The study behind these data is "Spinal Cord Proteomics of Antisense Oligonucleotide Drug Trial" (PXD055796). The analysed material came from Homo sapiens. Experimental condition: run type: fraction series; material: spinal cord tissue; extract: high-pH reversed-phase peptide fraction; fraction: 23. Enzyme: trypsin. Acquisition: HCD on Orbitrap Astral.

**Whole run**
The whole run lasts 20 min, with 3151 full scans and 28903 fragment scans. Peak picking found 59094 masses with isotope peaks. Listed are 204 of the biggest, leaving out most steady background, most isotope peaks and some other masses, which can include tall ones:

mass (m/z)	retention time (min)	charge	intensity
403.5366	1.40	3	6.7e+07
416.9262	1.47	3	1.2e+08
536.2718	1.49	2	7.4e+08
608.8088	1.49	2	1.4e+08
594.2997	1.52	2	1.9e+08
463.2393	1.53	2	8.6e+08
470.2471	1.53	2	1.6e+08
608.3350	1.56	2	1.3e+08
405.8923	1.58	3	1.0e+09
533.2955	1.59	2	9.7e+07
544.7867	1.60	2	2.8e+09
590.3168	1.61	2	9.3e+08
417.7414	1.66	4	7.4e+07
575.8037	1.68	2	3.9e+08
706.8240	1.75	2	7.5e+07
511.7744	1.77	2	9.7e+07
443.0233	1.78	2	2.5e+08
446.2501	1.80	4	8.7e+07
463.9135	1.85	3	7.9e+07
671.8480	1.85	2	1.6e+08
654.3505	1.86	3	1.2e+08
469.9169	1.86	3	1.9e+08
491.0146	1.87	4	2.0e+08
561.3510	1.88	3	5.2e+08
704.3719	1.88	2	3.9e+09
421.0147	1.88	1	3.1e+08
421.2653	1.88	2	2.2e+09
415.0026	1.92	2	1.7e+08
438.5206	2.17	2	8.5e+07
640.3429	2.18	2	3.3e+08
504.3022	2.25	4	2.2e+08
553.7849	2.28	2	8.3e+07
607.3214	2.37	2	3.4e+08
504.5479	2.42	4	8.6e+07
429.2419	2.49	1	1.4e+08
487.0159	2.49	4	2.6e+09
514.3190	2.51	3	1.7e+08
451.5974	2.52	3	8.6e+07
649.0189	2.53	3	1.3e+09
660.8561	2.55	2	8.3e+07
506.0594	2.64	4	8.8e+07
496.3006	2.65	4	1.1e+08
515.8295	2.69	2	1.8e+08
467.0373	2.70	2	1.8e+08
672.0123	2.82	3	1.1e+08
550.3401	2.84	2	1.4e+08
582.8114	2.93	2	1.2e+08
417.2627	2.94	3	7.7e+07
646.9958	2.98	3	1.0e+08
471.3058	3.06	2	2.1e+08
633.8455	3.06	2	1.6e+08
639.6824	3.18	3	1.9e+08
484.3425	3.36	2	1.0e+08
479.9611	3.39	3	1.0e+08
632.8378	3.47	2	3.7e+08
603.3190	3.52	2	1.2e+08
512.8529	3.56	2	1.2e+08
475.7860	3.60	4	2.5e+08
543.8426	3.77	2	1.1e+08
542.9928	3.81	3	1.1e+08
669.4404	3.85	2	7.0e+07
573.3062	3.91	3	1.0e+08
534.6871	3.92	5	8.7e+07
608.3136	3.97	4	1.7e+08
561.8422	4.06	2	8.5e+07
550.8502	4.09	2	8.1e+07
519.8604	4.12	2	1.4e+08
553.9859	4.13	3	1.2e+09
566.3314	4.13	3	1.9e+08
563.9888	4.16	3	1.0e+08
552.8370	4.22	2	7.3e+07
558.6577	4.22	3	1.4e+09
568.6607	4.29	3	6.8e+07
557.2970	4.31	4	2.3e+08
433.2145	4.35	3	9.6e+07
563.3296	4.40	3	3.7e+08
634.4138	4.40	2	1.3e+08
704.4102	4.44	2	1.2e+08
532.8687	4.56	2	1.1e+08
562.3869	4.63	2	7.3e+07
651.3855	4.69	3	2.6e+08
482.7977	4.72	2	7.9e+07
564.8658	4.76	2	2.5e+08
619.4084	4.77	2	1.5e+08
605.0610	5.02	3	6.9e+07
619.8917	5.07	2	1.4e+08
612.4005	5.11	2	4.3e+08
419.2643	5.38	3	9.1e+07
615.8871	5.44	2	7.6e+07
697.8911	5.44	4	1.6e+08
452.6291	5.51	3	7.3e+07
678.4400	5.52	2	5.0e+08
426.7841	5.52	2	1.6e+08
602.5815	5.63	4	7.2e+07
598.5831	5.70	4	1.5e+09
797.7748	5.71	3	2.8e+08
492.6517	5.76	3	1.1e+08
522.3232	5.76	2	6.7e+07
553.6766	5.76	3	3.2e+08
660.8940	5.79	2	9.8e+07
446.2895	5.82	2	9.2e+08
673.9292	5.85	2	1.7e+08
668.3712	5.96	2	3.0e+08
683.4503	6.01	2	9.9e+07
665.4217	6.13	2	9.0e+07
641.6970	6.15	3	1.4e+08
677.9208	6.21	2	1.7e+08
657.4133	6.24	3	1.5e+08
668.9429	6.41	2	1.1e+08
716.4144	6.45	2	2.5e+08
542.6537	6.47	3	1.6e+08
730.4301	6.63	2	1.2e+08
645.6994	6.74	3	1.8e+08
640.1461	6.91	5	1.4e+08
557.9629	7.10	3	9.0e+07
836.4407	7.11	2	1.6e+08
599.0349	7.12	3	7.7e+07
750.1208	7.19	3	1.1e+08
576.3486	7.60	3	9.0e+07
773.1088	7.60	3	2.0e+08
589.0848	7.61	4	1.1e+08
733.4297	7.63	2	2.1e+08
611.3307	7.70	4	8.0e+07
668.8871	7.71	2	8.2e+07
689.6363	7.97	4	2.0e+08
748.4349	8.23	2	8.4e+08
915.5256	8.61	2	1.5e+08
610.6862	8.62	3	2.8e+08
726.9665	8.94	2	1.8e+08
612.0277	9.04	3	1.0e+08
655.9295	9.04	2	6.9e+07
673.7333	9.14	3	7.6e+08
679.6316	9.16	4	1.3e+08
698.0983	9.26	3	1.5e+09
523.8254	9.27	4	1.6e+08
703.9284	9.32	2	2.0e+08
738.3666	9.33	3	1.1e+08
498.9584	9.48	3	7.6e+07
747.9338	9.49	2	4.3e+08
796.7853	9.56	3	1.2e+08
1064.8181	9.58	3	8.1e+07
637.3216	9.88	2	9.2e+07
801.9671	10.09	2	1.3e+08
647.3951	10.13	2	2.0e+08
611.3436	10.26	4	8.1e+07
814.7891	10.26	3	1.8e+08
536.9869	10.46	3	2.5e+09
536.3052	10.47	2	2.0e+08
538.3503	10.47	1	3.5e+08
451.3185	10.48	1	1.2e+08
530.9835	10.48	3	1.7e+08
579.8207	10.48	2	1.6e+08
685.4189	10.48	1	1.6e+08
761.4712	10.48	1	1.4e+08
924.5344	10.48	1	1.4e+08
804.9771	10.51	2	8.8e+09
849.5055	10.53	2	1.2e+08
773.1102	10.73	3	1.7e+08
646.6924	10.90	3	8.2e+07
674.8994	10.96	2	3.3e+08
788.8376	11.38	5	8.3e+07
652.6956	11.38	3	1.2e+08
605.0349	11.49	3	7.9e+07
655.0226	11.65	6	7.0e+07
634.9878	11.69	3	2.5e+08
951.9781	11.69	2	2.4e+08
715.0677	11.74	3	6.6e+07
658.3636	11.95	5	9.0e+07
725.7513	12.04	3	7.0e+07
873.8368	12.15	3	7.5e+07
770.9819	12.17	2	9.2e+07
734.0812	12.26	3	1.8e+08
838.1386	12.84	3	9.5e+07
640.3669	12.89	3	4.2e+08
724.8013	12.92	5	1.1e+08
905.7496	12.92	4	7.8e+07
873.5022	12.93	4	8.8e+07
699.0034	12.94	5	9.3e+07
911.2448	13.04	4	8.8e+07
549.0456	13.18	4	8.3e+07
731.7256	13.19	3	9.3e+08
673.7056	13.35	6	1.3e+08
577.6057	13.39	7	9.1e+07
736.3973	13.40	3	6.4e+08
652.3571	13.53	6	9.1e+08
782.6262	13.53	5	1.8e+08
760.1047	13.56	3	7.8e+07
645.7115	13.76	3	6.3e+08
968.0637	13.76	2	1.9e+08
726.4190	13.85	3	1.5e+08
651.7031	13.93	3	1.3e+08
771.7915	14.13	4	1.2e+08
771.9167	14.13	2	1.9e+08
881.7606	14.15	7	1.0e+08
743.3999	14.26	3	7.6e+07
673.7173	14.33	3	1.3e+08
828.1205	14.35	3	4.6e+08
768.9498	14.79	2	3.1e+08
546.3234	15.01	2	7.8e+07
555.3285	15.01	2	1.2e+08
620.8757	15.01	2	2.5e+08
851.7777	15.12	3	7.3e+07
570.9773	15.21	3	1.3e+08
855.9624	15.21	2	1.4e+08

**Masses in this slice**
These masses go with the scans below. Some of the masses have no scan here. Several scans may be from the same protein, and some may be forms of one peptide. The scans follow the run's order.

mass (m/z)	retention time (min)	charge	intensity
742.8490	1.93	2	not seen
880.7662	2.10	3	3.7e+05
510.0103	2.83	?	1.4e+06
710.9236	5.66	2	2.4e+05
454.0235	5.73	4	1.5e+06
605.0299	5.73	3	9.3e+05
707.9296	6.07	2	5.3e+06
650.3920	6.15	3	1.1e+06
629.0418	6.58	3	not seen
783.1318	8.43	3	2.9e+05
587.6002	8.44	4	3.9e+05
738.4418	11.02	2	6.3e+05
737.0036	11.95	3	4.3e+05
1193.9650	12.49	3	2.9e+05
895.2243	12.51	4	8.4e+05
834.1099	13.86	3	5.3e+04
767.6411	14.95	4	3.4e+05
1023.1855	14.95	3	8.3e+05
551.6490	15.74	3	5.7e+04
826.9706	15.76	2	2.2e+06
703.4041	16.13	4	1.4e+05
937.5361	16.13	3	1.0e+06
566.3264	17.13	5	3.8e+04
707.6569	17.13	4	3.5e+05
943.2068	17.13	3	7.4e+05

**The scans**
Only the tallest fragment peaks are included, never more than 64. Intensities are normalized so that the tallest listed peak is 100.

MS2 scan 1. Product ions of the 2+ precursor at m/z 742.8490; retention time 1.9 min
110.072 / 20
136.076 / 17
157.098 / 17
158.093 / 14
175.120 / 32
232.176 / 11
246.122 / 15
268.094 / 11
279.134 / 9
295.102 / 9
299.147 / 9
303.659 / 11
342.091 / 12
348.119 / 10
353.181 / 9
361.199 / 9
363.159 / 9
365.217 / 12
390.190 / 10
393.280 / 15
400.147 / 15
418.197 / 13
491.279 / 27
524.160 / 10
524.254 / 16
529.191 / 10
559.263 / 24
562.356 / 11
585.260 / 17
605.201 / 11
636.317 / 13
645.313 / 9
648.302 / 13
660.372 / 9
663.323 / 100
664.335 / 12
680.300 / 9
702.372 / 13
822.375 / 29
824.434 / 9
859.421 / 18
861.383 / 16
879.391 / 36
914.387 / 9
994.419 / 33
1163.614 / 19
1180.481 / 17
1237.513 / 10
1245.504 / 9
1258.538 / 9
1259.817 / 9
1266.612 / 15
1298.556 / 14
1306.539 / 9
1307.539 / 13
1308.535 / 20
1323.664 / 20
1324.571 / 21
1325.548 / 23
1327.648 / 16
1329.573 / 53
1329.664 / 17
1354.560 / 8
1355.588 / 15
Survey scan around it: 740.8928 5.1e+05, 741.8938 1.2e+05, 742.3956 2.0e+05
Labelled peaks: y_1-NH3 = 158.093 | y_1 = 175.120 | y_2 = 361.199 | b_2 = 491.279 | y_4-NH3 = 559.263 | y_5-H2O = 645.313 | y_5 = 663.323 | b_5 = 822.375 | y_7-H2O = 861.383 | y_7 = 879.391 | y_8 = 994.419
Interpretation: [TMTpro]-ADDTDSQSWR
P(correct): 99%

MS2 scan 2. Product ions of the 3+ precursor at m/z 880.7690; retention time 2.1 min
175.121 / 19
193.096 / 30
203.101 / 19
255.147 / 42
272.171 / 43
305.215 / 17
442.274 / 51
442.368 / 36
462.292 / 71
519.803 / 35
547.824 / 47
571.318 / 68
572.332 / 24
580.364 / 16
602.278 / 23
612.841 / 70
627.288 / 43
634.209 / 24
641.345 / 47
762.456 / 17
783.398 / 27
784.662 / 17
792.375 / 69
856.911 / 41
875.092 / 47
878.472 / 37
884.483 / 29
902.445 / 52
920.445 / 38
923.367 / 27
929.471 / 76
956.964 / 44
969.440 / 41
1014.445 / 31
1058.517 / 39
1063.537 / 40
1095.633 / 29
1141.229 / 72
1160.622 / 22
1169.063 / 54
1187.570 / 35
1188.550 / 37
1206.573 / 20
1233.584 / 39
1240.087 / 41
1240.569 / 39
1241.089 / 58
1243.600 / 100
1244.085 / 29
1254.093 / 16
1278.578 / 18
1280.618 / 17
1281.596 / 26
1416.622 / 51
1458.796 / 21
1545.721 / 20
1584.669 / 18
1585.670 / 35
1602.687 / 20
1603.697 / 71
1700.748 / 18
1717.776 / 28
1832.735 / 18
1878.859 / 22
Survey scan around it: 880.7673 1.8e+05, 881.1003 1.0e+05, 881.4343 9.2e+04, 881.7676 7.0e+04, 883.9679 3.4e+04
Labelled peaks: y_1 = 175.121 | y_2-NH3 = 255.147 | y_2 = 272.171 | tag ion = 305.215 | y_4 = 442.274 | b_3++ = 462.292 | b_4++ = 519.803 | y_5 = 571.318 | b_6++ = 612.841 | b_7++ = 641.345 | y_7-H2O = 783.398 | prec-NH3+++ = 875.092 | b_13++ = 920.445 | y_9 = 929.471 | y_10 = 1058.517 | b_5 = 1095.633 | y_11 = 1187.570 | b_19++ = 1233.584 | y_14 = 1416.622 | y_16-H2O = 1584.669 | y_16-NH3 = 1585.670 | y_16 = 1602.687 | y_18 = 1832.735
Interpretation: [TMTpro]-K[TMTpro]AN[Deamidated]DGEGGDEEAGTEEAVPR
P(correct): 98%

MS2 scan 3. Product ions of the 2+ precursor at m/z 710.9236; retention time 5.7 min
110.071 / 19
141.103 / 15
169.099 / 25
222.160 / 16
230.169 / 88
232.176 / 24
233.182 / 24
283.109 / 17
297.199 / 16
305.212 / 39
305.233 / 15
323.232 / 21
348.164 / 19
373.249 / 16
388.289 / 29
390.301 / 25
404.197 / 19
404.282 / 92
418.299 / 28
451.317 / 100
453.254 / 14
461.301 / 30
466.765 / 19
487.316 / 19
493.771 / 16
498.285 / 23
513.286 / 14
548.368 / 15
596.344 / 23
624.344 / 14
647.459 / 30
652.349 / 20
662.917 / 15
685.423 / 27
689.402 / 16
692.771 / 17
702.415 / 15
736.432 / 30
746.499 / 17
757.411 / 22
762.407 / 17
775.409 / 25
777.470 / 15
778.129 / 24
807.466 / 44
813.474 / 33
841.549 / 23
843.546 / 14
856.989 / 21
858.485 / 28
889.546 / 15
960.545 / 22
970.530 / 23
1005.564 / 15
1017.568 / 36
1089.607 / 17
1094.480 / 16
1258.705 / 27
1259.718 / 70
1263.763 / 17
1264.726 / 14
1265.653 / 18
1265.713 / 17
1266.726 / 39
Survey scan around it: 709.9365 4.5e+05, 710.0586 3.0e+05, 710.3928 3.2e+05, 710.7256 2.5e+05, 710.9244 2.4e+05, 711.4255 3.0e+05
Labelled peaks: tag ion = 305.212 | b_1 = 404.282 | y_1 = 451.317 | b_2 = 461.301 | y_3 = 685.423 | prec-NH3++ = 702.415 | b_4 = 736.432 | b_5 = 807.466 | y_4 = 813.474 | y_5 = 960.545 | b_6 = 970.530 | y_6 = 1017.568
Interpretation: [TMTpro]-VGFQAYK[TMTpro]
P(correct): 99%

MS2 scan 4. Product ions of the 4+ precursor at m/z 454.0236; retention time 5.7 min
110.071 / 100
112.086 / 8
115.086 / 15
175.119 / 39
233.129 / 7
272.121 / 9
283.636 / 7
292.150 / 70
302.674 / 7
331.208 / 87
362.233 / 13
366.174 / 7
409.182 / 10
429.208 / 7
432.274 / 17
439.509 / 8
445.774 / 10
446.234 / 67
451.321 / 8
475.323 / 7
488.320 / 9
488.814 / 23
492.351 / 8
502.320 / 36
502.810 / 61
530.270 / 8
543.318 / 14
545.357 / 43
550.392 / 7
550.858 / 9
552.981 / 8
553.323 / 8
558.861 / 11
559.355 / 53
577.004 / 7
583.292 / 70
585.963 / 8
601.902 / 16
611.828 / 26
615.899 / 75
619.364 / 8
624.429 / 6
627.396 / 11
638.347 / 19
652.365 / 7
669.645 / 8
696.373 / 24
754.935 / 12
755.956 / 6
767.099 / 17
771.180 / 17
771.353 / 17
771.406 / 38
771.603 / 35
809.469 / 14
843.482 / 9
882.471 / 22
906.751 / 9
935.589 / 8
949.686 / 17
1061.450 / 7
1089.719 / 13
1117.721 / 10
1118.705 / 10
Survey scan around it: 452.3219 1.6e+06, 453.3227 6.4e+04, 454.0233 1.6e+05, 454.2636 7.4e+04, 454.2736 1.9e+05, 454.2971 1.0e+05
Labelled peaks: immonium H = 110.071 | immonium R-NH3 = 112.086 | y_1 = 175.119 | internal-DGV = 272.121 | y_5-NH3++ = 283.636 | y_5++ = 292.150 | y_3 = 331.208 | b_1 = 362.233 | internal-IHD = 366.174 | internal-HDGV = 409.182 | y_4-NH3 = 429.208 | y_4 = 446.234 | b_2 = 475.323 | b_6++ = 502.810 | y_9++ = 543.318 | b_7++ = 559.355 | y_5 = 583.292 | b_8++ = 615.899 | y_6 = 696.373 | y_7 = 809.469 | b_7 = 1117.721
Interpretation: [TMTpro]-GLRPYLLIHDGVR
P(correct): 99%

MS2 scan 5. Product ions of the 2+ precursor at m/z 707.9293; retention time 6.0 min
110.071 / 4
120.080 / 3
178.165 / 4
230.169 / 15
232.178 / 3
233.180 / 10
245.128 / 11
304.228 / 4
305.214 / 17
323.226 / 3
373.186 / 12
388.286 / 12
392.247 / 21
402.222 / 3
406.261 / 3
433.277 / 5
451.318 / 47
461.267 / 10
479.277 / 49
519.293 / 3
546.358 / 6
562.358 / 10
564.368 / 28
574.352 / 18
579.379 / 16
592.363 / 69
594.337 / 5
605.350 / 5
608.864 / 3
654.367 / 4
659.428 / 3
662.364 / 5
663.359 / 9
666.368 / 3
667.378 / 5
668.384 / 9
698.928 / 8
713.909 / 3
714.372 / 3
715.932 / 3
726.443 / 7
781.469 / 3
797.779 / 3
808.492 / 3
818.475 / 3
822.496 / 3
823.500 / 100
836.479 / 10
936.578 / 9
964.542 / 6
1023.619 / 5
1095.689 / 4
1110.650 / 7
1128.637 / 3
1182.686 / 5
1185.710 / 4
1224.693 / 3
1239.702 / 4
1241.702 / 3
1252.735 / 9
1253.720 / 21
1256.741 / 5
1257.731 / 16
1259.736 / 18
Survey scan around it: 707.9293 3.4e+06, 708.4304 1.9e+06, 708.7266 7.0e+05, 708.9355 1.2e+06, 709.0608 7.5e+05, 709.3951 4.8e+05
Labelled peaks: immonium F = 120.080 | internal-PF = 245.128 | tag ion = 305.214 | internal-PFQ = 373.186 | b_1 = 392.247 | y_1 = 451.318 | b_2-H2O = 461.267 | b_2 = 479.277 | y_2-NH3 = 562.358 | a_3 = 564.368 | b_3-H2O = 574.352 | y_2 = 579.379 | b_3 = 592.363 | prec-H2O++ = 698.928 | y_3 = 726.443 | a_5 = 808.492 | b_5-H2O = 818.475 | y_4 = 823.500 | b_5 = 836.479 | y_5 = 936.578 | b_6 = 964.542 | y_6 = 1023.619
Interpretation: [TMTpro]-SSLPFQK[TMTpro]
P(correct): 99%

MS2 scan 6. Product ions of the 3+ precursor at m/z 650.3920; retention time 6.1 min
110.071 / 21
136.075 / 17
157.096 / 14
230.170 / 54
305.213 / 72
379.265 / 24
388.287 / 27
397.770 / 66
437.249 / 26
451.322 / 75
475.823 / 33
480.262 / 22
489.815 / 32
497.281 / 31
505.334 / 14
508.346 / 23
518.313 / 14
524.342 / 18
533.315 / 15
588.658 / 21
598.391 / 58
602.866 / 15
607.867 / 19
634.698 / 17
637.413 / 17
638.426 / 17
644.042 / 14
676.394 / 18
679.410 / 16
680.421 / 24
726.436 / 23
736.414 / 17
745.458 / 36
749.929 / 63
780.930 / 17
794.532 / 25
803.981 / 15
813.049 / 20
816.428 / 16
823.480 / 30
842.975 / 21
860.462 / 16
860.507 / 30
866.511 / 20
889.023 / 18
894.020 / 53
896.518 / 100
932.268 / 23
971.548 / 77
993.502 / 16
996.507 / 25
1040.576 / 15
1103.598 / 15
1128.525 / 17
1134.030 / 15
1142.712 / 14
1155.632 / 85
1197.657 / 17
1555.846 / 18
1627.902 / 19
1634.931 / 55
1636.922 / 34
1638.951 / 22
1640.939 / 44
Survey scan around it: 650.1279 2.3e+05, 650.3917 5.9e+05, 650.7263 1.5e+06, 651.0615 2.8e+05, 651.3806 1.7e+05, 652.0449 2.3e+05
Labelled peaks: tag ion = 305.213 | b_2++ = 397.770 | y_1 = 451.322 | b_4++ = 489.815 | y_2 = 598.391 | b_6++ = 602.866 | b_7++ = 676.394 | y_3 = 745.458 | b_8++ = 749.929 | b_2 = 794.532 | y_5 = 971.548 | y_6-H2O = 1040.576 | y_7 = 1155.632
Interpretation: [TMTpro]-GK[TMTpro]PSPEFFK[TMTpro]
P(correct): 95%

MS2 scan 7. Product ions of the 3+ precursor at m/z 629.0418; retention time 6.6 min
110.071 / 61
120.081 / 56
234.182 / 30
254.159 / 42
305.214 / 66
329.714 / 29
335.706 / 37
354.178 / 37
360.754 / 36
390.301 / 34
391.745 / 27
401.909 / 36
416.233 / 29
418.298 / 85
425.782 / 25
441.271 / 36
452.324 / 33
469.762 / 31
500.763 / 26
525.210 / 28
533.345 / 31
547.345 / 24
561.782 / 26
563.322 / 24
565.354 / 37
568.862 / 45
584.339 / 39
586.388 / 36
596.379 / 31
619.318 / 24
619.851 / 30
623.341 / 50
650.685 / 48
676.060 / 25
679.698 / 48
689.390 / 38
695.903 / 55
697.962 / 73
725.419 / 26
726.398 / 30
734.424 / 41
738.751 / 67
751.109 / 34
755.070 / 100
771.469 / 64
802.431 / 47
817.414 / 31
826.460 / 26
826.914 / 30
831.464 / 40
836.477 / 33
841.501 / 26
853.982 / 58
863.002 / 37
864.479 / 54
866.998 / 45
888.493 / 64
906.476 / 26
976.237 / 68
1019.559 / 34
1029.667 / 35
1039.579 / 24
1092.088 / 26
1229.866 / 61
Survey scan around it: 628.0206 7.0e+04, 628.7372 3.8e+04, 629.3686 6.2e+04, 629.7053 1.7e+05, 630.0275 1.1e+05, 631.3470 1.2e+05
Labelled peaks: immonium H = 110.071 | tag ion = 305.214 | a_1 = 390.301 | y_4++ = 416.233 | b_1 = 418.298 | y_2 = 565.354 | b_3 = 586.388 | y_11-H2O++ = 725.419 | y_11++ = 734.424 | b_5 = 771.469 | y_4 = 831.464 | y_5 = 888.493
Interpretation: [TMTpro]-IPAANILGHENK[TMTpro]
P(correct): 99%

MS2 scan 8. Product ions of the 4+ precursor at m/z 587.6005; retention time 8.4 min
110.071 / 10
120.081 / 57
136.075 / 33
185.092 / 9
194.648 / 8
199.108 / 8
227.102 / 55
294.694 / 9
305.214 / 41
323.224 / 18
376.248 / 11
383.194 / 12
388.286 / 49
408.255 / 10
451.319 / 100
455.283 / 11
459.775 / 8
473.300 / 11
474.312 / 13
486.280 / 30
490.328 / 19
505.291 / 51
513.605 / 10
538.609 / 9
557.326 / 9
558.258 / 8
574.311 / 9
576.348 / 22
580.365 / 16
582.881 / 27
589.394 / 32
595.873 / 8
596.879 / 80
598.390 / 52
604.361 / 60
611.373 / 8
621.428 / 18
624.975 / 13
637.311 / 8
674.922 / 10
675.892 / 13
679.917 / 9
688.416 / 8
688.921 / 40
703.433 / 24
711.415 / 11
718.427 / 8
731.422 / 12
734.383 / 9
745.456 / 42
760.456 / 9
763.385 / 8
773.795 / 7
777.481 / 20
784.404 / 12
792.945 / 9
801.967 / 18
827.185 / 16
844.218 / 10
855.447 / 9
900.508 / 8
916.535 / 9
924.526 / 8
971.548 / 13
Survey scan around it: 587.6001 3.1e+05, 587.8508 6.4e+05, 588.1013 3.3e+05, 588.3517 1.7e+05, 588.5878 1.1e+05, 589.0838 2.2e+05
Relative to scan 6, this peptide measures about 398.22 Da heavier. The peaks in common include scan 6's y_1, y_2, y_3 and y_5. Shifted by that mass, divided by the ion's charge: scan 6's b_2++ to 596.879 (b_6++ here), b_4++ to 688.921 (b_8++ here), b_6++ to 801.967 (b_10++ here).
Labelled peaks: immonium F = 120.081 | internal-PS = 185.092 | internal-PE-CO = 199.108 | internal-PE = 227.102 | tag ion = 305.214 | b_1 = 376.248 | y_1 = 451.319 | y_5++ = 486.280 | internal-GK[TMTpro] = 490.328 | b_2 = 505.291 | internal-PSPEF = 558.258 | internal-VGK[TMTpro] = 589.394 | b_6++ = 596.879 | y_2 = 598.390 | b_3 = 604.361 | b_8-H2O++ = 679.917 | b_8++ = 688.921 | b_4 = 703.433 | y_3 = 745.456 | b_5 = 760.456 | b_10++ = 801.967 | y_5 = 971.548
Interpretation: [TMTpro]-AEVVGK[TMTpro]PSPEFFK[TMTpro]
P(correct): 99%

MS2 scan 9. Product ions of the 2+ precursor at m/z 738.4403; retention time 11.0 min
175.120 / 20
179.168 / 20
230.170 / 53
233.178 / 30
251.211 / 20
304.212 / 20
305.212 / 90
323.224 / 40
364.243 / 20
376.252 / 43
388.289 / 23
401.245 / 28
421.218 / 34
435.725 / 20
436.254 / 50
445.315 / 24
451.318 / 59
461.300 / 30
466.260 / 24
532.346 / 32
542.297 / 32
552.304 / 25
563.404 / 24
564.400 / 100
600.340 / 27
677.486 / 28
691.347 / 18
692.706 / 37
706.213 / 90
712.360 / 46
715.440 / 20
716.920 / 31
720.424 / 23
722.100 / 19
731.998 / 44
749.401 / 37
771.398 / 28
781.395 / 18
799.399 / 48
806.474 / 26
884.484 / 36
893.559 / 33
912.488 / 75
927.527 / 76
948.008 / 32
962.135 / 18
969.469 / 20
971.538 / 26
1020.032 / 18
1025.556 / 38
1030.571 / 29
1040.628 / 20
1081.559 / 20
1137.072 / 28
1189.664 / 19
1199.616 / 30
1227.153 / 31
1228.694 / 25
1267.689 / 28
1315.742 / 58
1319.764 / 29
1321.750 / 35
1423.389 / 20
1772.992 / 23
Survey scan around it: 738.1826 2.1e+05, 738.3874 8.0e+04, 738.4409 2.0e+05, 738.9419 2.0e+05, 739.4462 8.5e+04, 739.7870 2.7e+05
Labelled peaks: tag ion = 305.212 | b_1 = 436.254 | y_1 = 451.318 | y_2 = 564.400 | y_3 = 677.486 | b_3 = 712.360 | a_4 = 771.398 | b_4-H2O = 781.395 | b_4 = 799.399 | a_5 = 884.484 | y_5 = 893.559 | b_5 = 912.488 | b_6 = 1025.556 | y_6 = 1040.628
Interpretation: [TMTpro]-MFESILK[TMTpro]
P(correct): 99%

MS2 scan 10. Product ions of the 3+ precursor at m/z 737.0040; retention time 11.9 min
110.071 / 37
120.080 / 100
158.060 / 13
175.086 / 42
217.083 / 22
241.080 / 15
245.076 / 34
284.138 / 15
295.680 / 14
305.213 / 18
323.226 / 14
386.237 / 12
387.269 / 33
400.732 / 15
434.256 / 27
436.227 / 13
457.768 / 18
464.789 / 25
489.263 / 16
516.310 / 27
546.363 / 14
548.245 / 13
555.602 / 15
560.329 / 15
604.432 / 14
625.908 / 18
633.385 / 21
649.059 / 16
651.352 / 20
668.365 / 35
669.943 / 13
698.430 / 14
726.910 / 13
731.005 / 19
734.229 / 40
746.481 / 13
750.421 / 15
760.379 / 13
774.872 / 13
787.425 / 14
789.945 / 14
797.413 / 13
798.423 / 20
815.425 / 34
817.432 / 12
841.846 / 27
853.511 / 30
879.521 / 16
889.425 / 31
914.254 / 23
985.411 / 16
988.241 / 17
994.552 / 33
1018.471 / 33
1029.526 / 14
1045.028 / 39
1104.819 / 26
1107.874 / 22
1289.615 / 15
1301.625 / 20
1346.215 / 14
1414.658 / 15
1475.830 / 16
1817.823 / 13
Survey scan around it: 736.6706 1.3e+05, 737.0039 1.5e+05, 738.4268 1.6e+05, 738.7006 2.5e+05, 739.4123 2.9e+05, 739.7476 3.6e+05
Labelled peaks: immonium F = 120.080 | tag ion = 305.213 | y_3 = 387.269 | b_1 = 434.256 | y_4 = 516.310 | b_3 = 668.365 | prec-NH3+++ = 731.005 | y_6 = 760.379 | a_4 = 787.425 | b_4-H2O = 797.413 | b_4-H2O isotope = 798.423 | b_4 = 815.425 | y_7 = 889.425 | y_8 = 1018.471
Interpretation: [TMTpro]-EFSFMDEEEEDEIRV picked at isotope +1
P(correct): 99%

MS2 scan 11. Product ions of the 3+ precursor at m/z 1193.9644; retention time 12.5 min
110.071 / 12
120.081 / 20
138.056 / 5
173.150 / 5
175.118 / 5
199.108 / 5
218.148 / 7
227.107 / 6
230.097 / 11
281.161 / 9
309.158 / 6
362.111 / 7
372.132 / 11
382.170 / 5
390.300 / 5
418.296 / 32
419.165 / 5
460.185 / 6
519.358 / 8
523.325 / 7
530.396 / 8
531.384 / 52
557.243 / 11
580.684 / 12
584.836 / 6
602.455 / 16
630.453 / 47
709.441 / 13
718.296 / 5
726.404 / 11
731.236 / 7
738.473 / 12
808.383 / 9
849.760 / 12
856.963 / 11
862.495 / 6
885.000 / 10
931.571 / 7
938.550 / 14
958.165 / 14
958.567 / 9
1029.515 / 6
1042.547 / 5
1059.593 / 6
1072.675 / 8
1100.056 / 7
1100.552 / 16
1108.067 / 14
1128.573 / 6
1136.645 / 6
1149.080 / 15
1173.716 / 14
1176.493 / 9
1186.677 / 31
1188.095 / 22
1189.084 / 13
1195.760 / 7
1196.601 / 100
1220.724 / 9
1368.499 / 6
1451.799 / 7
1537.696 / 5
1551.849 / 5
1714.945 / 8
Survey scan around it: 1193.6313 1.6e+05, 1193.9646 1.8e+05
Labelled peaks: y_1 = 175.118 | internal-PNC[Carbamidomethyl] = 372.132 | a_1 = 390.300 | b_1 = 418.296 | internal-C[Carbamidomethyl]ALD = 460.185 | b_2 = 531.384 | a_3 = 602.455 | b_3 = 630.453 | y_12++ = 856.963 | b_6 = 958.567 | b_8 = 1186.677 | y_18-NH3++ = 1188.095 | y_18++ = 1196.601
Interpretation: [TMTpro]-LLVPC[Carbamidomethyl]ALDPPNPNC[Carbamidomethyl]YVC[Carbamidomethyl]ASK[TMTpro]PEVTVR picked at isotope +2
P(correct): 90%

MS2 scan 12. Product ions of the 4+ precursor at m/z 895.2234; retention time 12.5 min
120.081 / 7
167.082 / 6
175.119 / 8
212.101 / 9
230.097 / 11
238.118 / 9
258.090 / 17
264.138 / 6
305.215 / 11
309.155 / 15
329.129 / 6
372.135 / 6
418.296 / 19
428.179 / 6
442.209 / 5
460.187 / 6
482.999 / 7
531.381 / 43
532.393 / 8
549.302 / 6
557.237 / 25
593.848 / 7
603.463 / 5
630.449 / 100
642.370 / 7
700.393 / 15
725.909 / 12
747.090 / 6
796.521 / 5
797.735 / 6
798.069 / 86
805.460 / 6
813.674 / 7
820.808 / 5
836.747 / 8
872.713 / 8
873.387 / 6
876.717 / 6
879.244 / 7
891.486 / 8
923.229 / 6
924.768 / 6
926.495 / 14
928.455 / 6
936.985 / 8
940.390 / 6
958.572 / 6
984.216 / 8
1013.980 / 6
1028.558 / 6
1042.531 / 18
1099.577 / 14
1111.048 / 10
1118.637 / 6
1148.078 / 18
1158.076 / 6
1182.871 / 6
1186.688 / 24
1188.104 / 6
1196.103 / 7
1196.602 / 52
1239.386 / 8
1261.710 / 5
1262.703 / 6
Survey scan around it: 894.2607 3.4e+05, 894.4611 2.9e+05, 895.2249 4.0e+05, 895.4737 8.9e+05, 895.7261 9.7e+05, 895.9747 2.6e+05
Labelled peaks: y_1 = 175.119 | internal-PN = 212.101 | internal-PC[Carbamidomethyl]-CO = 230.097 | internal-PC[Carbamidomethyl] = 258.090 | tag ion = 305.215 | internal-PPN = 309.155 | internal-PC[Carbamidomethyl]A = 329.129 | internal-PNC[Carbamidomethyl] = 372.135 | b_1 = 418.296 | internal-PC[Carbamidomethyl]AL = 442.209 | internal-C[Carbamidomethyl]ALD = 460.187 | b_2 = 531.381 | internal-PC[Carbamidomethyl]ALD = 557.237 | b_3 = 630.449 | y_6 = 700.393 | y_10++ = 725.909 | y_18+++ = 798.069 | y_13-NH3++ = 928.455 | y_13++ = 936.985 | b_6 = 958.572 | y_15++ = 1042.531 | y_17++ = 1148.078 | b_8 = 1186.688 | y_18-NH3++ = 1188.104 | y_18++ = 1196.602
Interpretation: [TMTpro]-LLVPC[Carbamidomethyl]ALDPPNPNC[Carbamidomethyl]YVC[Carbamidomethyl]ASK[TMTpro]PEVTVR
P(correct): 90%

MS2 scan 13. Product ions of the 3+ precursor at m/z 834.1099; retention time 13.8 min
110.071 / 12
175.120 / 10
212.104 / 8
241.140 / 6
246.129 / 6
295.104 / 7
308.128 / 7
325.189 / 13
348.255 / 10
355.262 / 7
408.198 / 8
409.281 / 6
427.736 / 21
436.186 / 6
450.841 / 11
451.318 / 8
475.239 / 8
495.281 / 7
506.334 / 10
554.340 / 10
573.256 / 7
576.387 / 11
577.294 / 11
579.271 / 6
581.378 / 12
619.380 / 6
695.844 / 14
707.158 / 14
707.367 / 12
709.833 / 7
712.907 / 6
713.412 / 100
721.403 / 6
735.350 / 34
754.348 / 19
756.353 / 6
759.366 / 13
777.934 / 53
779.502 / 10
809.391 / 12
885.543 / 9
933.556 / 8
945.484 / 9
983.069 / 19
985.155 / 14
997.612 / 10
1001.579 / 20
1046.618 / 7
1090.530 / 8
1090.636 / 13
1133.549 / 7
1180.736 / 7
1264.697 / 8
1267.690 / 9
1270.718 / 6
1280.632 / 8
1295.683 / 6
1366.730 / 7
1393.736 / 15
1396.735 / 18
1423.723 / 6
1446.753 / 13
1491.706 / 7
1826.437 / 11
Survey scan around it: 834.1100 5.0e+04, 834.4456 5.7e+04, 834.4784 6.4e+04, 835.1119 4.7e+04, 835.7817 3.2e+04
Labelled peaks: immonium H = 110.071 | a_1 = 348.255 | y_1 = 451.318 | y_9++ = 712.907 | b_4 = 735.350 | b_6 = 945.484 | b_8 = 1133.549 | b_9 = 1280.632
Interpretation: [TMTpro]-ADEDPIMGFHQMFLLK[TMTpro]
P(correct): 90%

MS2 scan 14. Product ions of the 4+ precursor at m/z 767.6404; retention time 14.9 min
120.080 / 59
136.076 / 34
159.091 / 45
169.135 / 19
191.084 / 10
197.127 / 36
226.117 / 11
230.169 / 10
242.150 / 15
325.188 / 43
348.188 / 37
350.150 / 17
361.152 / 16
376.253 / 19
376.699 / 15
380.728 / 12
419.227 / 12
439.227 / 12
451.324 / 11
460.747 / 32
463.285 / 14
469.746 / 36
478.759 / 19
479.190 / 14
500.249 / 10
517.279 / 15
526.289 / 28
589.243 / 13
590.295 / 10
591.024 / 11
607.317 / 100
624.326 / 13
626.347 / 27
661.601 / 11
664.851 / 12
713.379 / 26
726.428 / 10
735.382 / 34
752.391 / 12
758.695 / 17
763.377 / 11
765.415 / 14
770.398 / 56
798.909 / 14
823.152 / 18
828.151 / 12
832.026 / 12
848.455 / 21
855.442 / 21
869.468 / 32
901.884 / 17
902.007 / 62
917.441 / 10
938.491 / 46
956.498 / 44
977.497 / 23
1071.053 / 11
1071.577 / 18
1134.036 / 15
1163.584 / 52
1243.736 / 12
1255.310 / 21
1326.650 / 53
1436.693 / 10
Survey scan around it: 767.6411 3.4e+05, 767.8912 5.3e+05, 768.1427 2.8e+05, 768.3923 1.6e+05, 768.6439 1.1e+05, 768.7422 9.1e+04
Labelled peaks: immonium F = 120.080 | immonium Y = 136.076 | immonium W = 159.091 | internal-PV-CO = 169.135 | internal-PV = 197.127 | internal-QP = 226.117 | internal-IQ = 242.150 | internal-PVQ = 325.188 | internal-YW = 350.150 | b_1 = 376.253 | internal-NPVQ = 439.227 | b_2 = 463.285 | internal-YWE = 479.190 | y_5-NH3 = 590.295 | y_5 = 607.317 | b_3 = 626.347 | b_4 = 713.379 | y_6 = 735.382 | b_5-H2O = 752.391 | prec-NH3++++ = 763.377 | b_5 = 770.398 | y_7 = 848.455 | b_6 = 869.468 | y_15-H2O++ = 917.441 | b_7-H2O = 938.491 | b_7 = 956.498 | y_8 = 977.497 | y_9 = 1163.584 | y_10 = 1326.650 | y_11-H2O = 1436.693
Interpretation: [TMTpro]-ASYSGVSLFSNPVQYWEIQPSTFR
P(correct): 99%

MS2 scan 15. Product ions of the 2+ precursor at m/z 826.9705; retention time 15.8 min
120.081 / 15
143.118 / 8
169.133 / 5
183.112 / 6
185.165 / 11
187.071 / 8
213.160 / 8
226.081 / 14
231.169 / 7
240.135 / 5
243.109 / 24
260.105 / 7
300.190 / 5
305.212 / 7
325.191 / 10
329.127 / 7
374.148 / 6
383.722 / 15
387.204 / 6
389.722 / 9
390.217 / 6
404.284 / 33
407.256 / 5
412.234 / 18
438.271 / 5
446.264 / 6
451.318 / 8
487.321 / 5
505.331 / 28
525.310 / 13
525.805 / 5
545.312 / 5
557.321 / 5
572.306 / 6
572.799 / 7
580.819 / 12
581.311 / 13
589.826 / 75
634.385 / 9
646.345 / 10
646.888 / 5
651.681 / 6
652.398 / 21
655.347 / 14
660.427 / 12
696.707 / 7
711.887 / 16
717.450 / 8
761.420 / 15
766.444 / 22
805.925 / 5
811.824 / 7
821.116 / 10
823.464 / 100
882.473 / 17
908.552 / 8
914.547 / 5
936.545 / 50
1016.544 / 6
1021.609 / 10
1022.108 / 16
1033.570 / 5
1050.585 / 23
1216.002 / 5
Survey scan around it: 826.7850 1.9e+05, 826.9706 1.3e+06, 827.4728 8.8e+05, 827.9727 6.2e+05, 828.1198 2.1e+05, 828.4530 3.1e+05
Labelled peaks: immonium F = 120.081 | y_2-H2O = 213.160 | y_2 = 231.169 | tag ion = 305.212 | internal-NQM = 374.148 | b_1 = 404.284 | b_2-H2O = 487.321 | b_2 = 505.331 | b_3-H2O = 634.385 | b_3 = 652.398 | b_4 = 766.444 | b_5 = 823.464 | a_6 = 908.552 | b_6 = 936.545 | b_7-NH3 = 1033.570 | b_7 = 1050.585
Interpretation: [TMTpro]-VTFNGLNQMIVI
P(correct): 99%

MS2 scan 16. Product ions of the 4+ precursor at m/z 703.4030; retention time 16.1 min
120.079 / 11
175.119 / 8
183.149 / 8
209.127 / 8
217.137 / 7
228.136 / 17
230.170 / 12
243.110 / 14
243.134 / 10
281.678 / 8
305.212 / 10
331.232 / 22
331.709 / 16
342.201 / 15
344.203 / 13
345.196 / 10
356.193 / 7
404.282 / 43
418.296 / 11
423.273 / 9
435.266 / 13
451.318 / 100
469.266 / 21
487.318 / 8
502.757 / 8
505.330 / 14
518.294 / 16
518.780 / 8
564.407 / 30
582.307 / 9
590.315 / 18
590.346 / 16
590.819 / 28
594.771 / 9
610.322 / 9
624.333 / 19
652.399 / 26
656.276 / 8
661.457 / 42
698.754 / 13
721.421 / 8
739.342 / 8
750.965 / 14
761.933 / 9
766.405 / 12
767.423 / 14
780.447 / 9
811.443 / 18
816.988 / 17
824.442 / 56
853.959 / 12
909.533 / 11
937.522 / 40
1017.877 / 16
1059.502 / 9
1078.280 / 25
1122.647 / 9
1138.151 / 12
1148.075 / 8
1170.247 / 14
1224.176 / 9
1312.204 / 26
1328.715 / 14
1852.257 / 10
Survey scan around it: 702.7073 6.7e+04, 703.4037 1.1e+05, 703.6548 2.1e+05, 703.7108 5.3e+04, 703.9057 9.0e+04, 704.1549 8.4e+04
Against scan 15, this peptide measures about 1157.66 Da heavier. Recurring here: that scan's b_1, b_2 and b_3.
Labelled peaks: immonium F = 120.079 | tag ion = 305.212 | y_3++ = 331.232 | internal-VIE = 342.201 | internal-LNQ = 356.193 | b_1 = 404.282 | y_1 = 451.318 | b_2-H2O = 487.318 | b_2 = 505.330 | y_2 = 564.407 | b_3 = 652.399 | y_3 = 661.457 | y_11++ = 750.965 | b_4 = 767.423 | b_5 = 824.442 | a_6 = 909.533 | b_6 = 937.522
Interpretation: [TMTpro]-VTFN[Deamidated]GLNQMIVIELGTNPLK[TMTpro]
P(correct): 99%

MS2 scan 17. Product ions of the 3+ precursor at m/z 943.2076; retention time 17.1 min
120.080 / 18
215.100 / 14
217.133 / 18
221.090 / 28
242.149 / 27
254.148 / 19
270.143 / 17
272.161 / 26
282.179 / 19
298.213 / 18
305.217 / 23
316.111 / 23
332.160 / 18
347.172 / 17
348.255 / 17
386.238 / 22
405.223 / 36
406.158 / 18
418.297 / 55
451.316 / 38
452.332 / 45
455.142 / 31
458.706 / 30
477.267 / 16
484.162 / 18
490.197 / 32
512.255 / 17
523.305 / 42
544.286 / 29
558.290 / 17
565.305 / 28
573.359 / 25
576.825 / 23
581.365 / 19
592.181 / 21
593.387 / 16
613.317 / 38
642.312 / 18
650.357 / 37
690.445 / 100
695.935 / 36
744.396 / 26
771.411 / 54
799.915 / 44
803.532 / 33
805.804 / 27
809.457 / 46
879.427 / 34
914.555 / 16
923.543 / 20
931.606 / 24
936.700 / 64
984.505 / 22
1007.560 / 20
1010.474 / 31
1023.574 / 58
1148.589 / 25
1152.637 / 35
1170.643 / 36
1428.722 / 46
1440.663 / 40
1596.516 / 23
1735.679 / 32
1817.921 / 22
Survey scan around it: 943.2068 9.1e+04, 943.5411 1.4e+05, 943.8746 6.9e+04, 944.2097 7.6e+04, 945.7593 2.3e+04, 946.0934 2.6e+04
Labelled peaks: immonium F = 120.080 | internal-LGA = 242.149 | internal-IPA = 282.179 | internal-ALL = 298.213 | internal-FEE = 406.158 | b_1 = 418.297 | y_1 = 451.316 | b_2 = 581.365 | y_3 = 593.387 | y_4 = 690.445 | y_5 = 803.532 | b_4 = 809.457 | y_6-H2O = 914.555 | b_6 = 1023.574 | b_7-H2O = 1152.637 | b_7 = 1170.643 | b_9 = 1428.722
Interpretation: [TMTpro]-LYNNITFEELGALLEIPAAK[TMTpro]
P(correct): 99%

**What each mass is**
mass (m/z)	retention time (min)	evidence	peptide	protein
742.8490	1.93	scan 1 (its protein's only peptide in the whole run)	[TMTpro]-ADDTDSQSWR	FLNB (rests on one peptide)
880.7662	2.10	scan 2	[TMTpro]-K[TMTpro]AN[Deamidated]DGEGGDEEAGTEEAVPR	CDC42EP4
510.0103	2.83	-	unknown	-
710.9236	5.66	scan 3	[TMTpro]-VGFQAYK[TMTpro]	ABCC4
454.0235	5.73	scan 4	[TMTpro]-GLRPYLLIHDGVR	LHPP
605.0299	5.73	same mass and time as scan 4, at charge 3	[TMTpro]-GLRPYLLIHDGVR	LHPP
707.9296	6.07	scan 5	[TMTpro]-SSLPFQK[TMTpro]	NUTF2
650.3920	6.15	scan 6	[TMTpro]-GK[TMTpro]PSPEFFK[TMTpro]	LHPP
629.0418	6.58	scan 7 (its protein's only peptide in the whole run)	[TMTpro]-IPAANILGHENK[TMTpro]	IVD (rests on one peptide)
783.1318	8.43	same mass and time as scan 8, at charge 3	[TMTpro]-AEVVGK[TMTpro]PSPEFFK[TMTpro]	LHPP
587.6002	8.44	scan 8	[TMTpro]-AEVVGK[TMTpro]PSPEFFK[TMTpro]	LHPP
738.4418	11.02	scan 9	[TMTpro]-MFESILK[TMTpro]	ABCC4
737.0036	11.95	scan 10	[TMTpro]-EFSFMDEEEEDEIRV picked at isotope +1	CDC42EP4
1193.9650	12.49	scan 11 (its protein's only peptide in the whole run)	[TMTpro]-LLVPC[Carbamidomethyl]ALDPPNPNC[Carbamidomethyl]YVC[Carbamidomethyl]ASK[TMTpro]PEVTVR picked at isotope +2	UBA2 (rests on one peptide)
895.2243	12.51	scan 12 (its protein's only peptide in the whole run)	[TMTpro]-LLVPC[Carbamidomethyl]ALDPPNPNC[Carbamidomethyl]YVC[Carbamidomethyl]ASK[TMTpro]PEVTVR	UBA2 (rests on one peptide)
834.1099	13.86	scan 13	[TMTpro]-ADEDPIMGFHQMFLLK[TMTpro]	NUTF2
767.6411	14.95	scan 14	[TMTpro]-ASYSGVSLFSNPVQYWEIQPSTFR	DCN
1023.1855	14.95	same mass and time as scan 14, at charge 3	[TMTpro]-ASYSGVSLFSNPVQYWEIQPSTFR	DCN
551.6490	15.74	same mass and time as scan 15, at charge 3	[TMTpro]-VTFNGLNQMIVI	DCN
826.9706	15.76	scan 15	[TMTpro]-VTFNGLNQMIVI	DCN
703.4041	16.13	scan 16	[TMTpro]-VTFN[Deamidated]GLNQMIVIELGTNPLK[TMTpro]	DCN
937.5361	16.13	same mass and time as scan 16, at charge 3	[TMTpro]-VTFN[Deamidated]GLNQMIVIELGTNPLK[TMTpro]	DCN
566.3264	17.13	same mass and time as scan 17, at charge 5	[TMTpro]-LYNNITFEELGALLEIPAAK[TMTpro]	COPS4
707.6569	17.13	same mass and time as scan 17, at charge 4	[TMTpro]-LYNNITFEELGALLEIPAAK[TMTpro]	COPS4
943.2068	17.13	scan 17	[TMTpro]-LYNNITFEELGALLEIPAAK[TMTpro]	COPS4

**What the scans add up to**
- Scans 2 and 10: 2 peptides of Cdc42 effector protein 4 (CDC42EP4, Q9H3Q1). These scans cover residues 146-165 and 342-356 of its 356 residues.
- Scans 3 and 9: 2 peptides of ATP-binding cassette sub-family C member 4 (ABCC4, O15439). These scans cover residues 696-702 and 801-807 of its 1325 residues.
- Scans 4, 6 and 8: 3 peptides of Phospholysine phosphohistidine inorganic pyrophosphate phosphatase (LHPP, Q9H008). These scans cover residues 95-107 and 184-196 of its 270 residues.
- Scans 5 and 13: 2 peptides of Nuclear transport factor 2 (NUTF2, P61970). These scans cover residues 57-63 and 91-106 of its 127 residues.
- Scans 14, 15 and 16: 3 peptides of Decorin (DCN, P07585). These scans cover residues 168-187 and 322-345 of its 359 residues.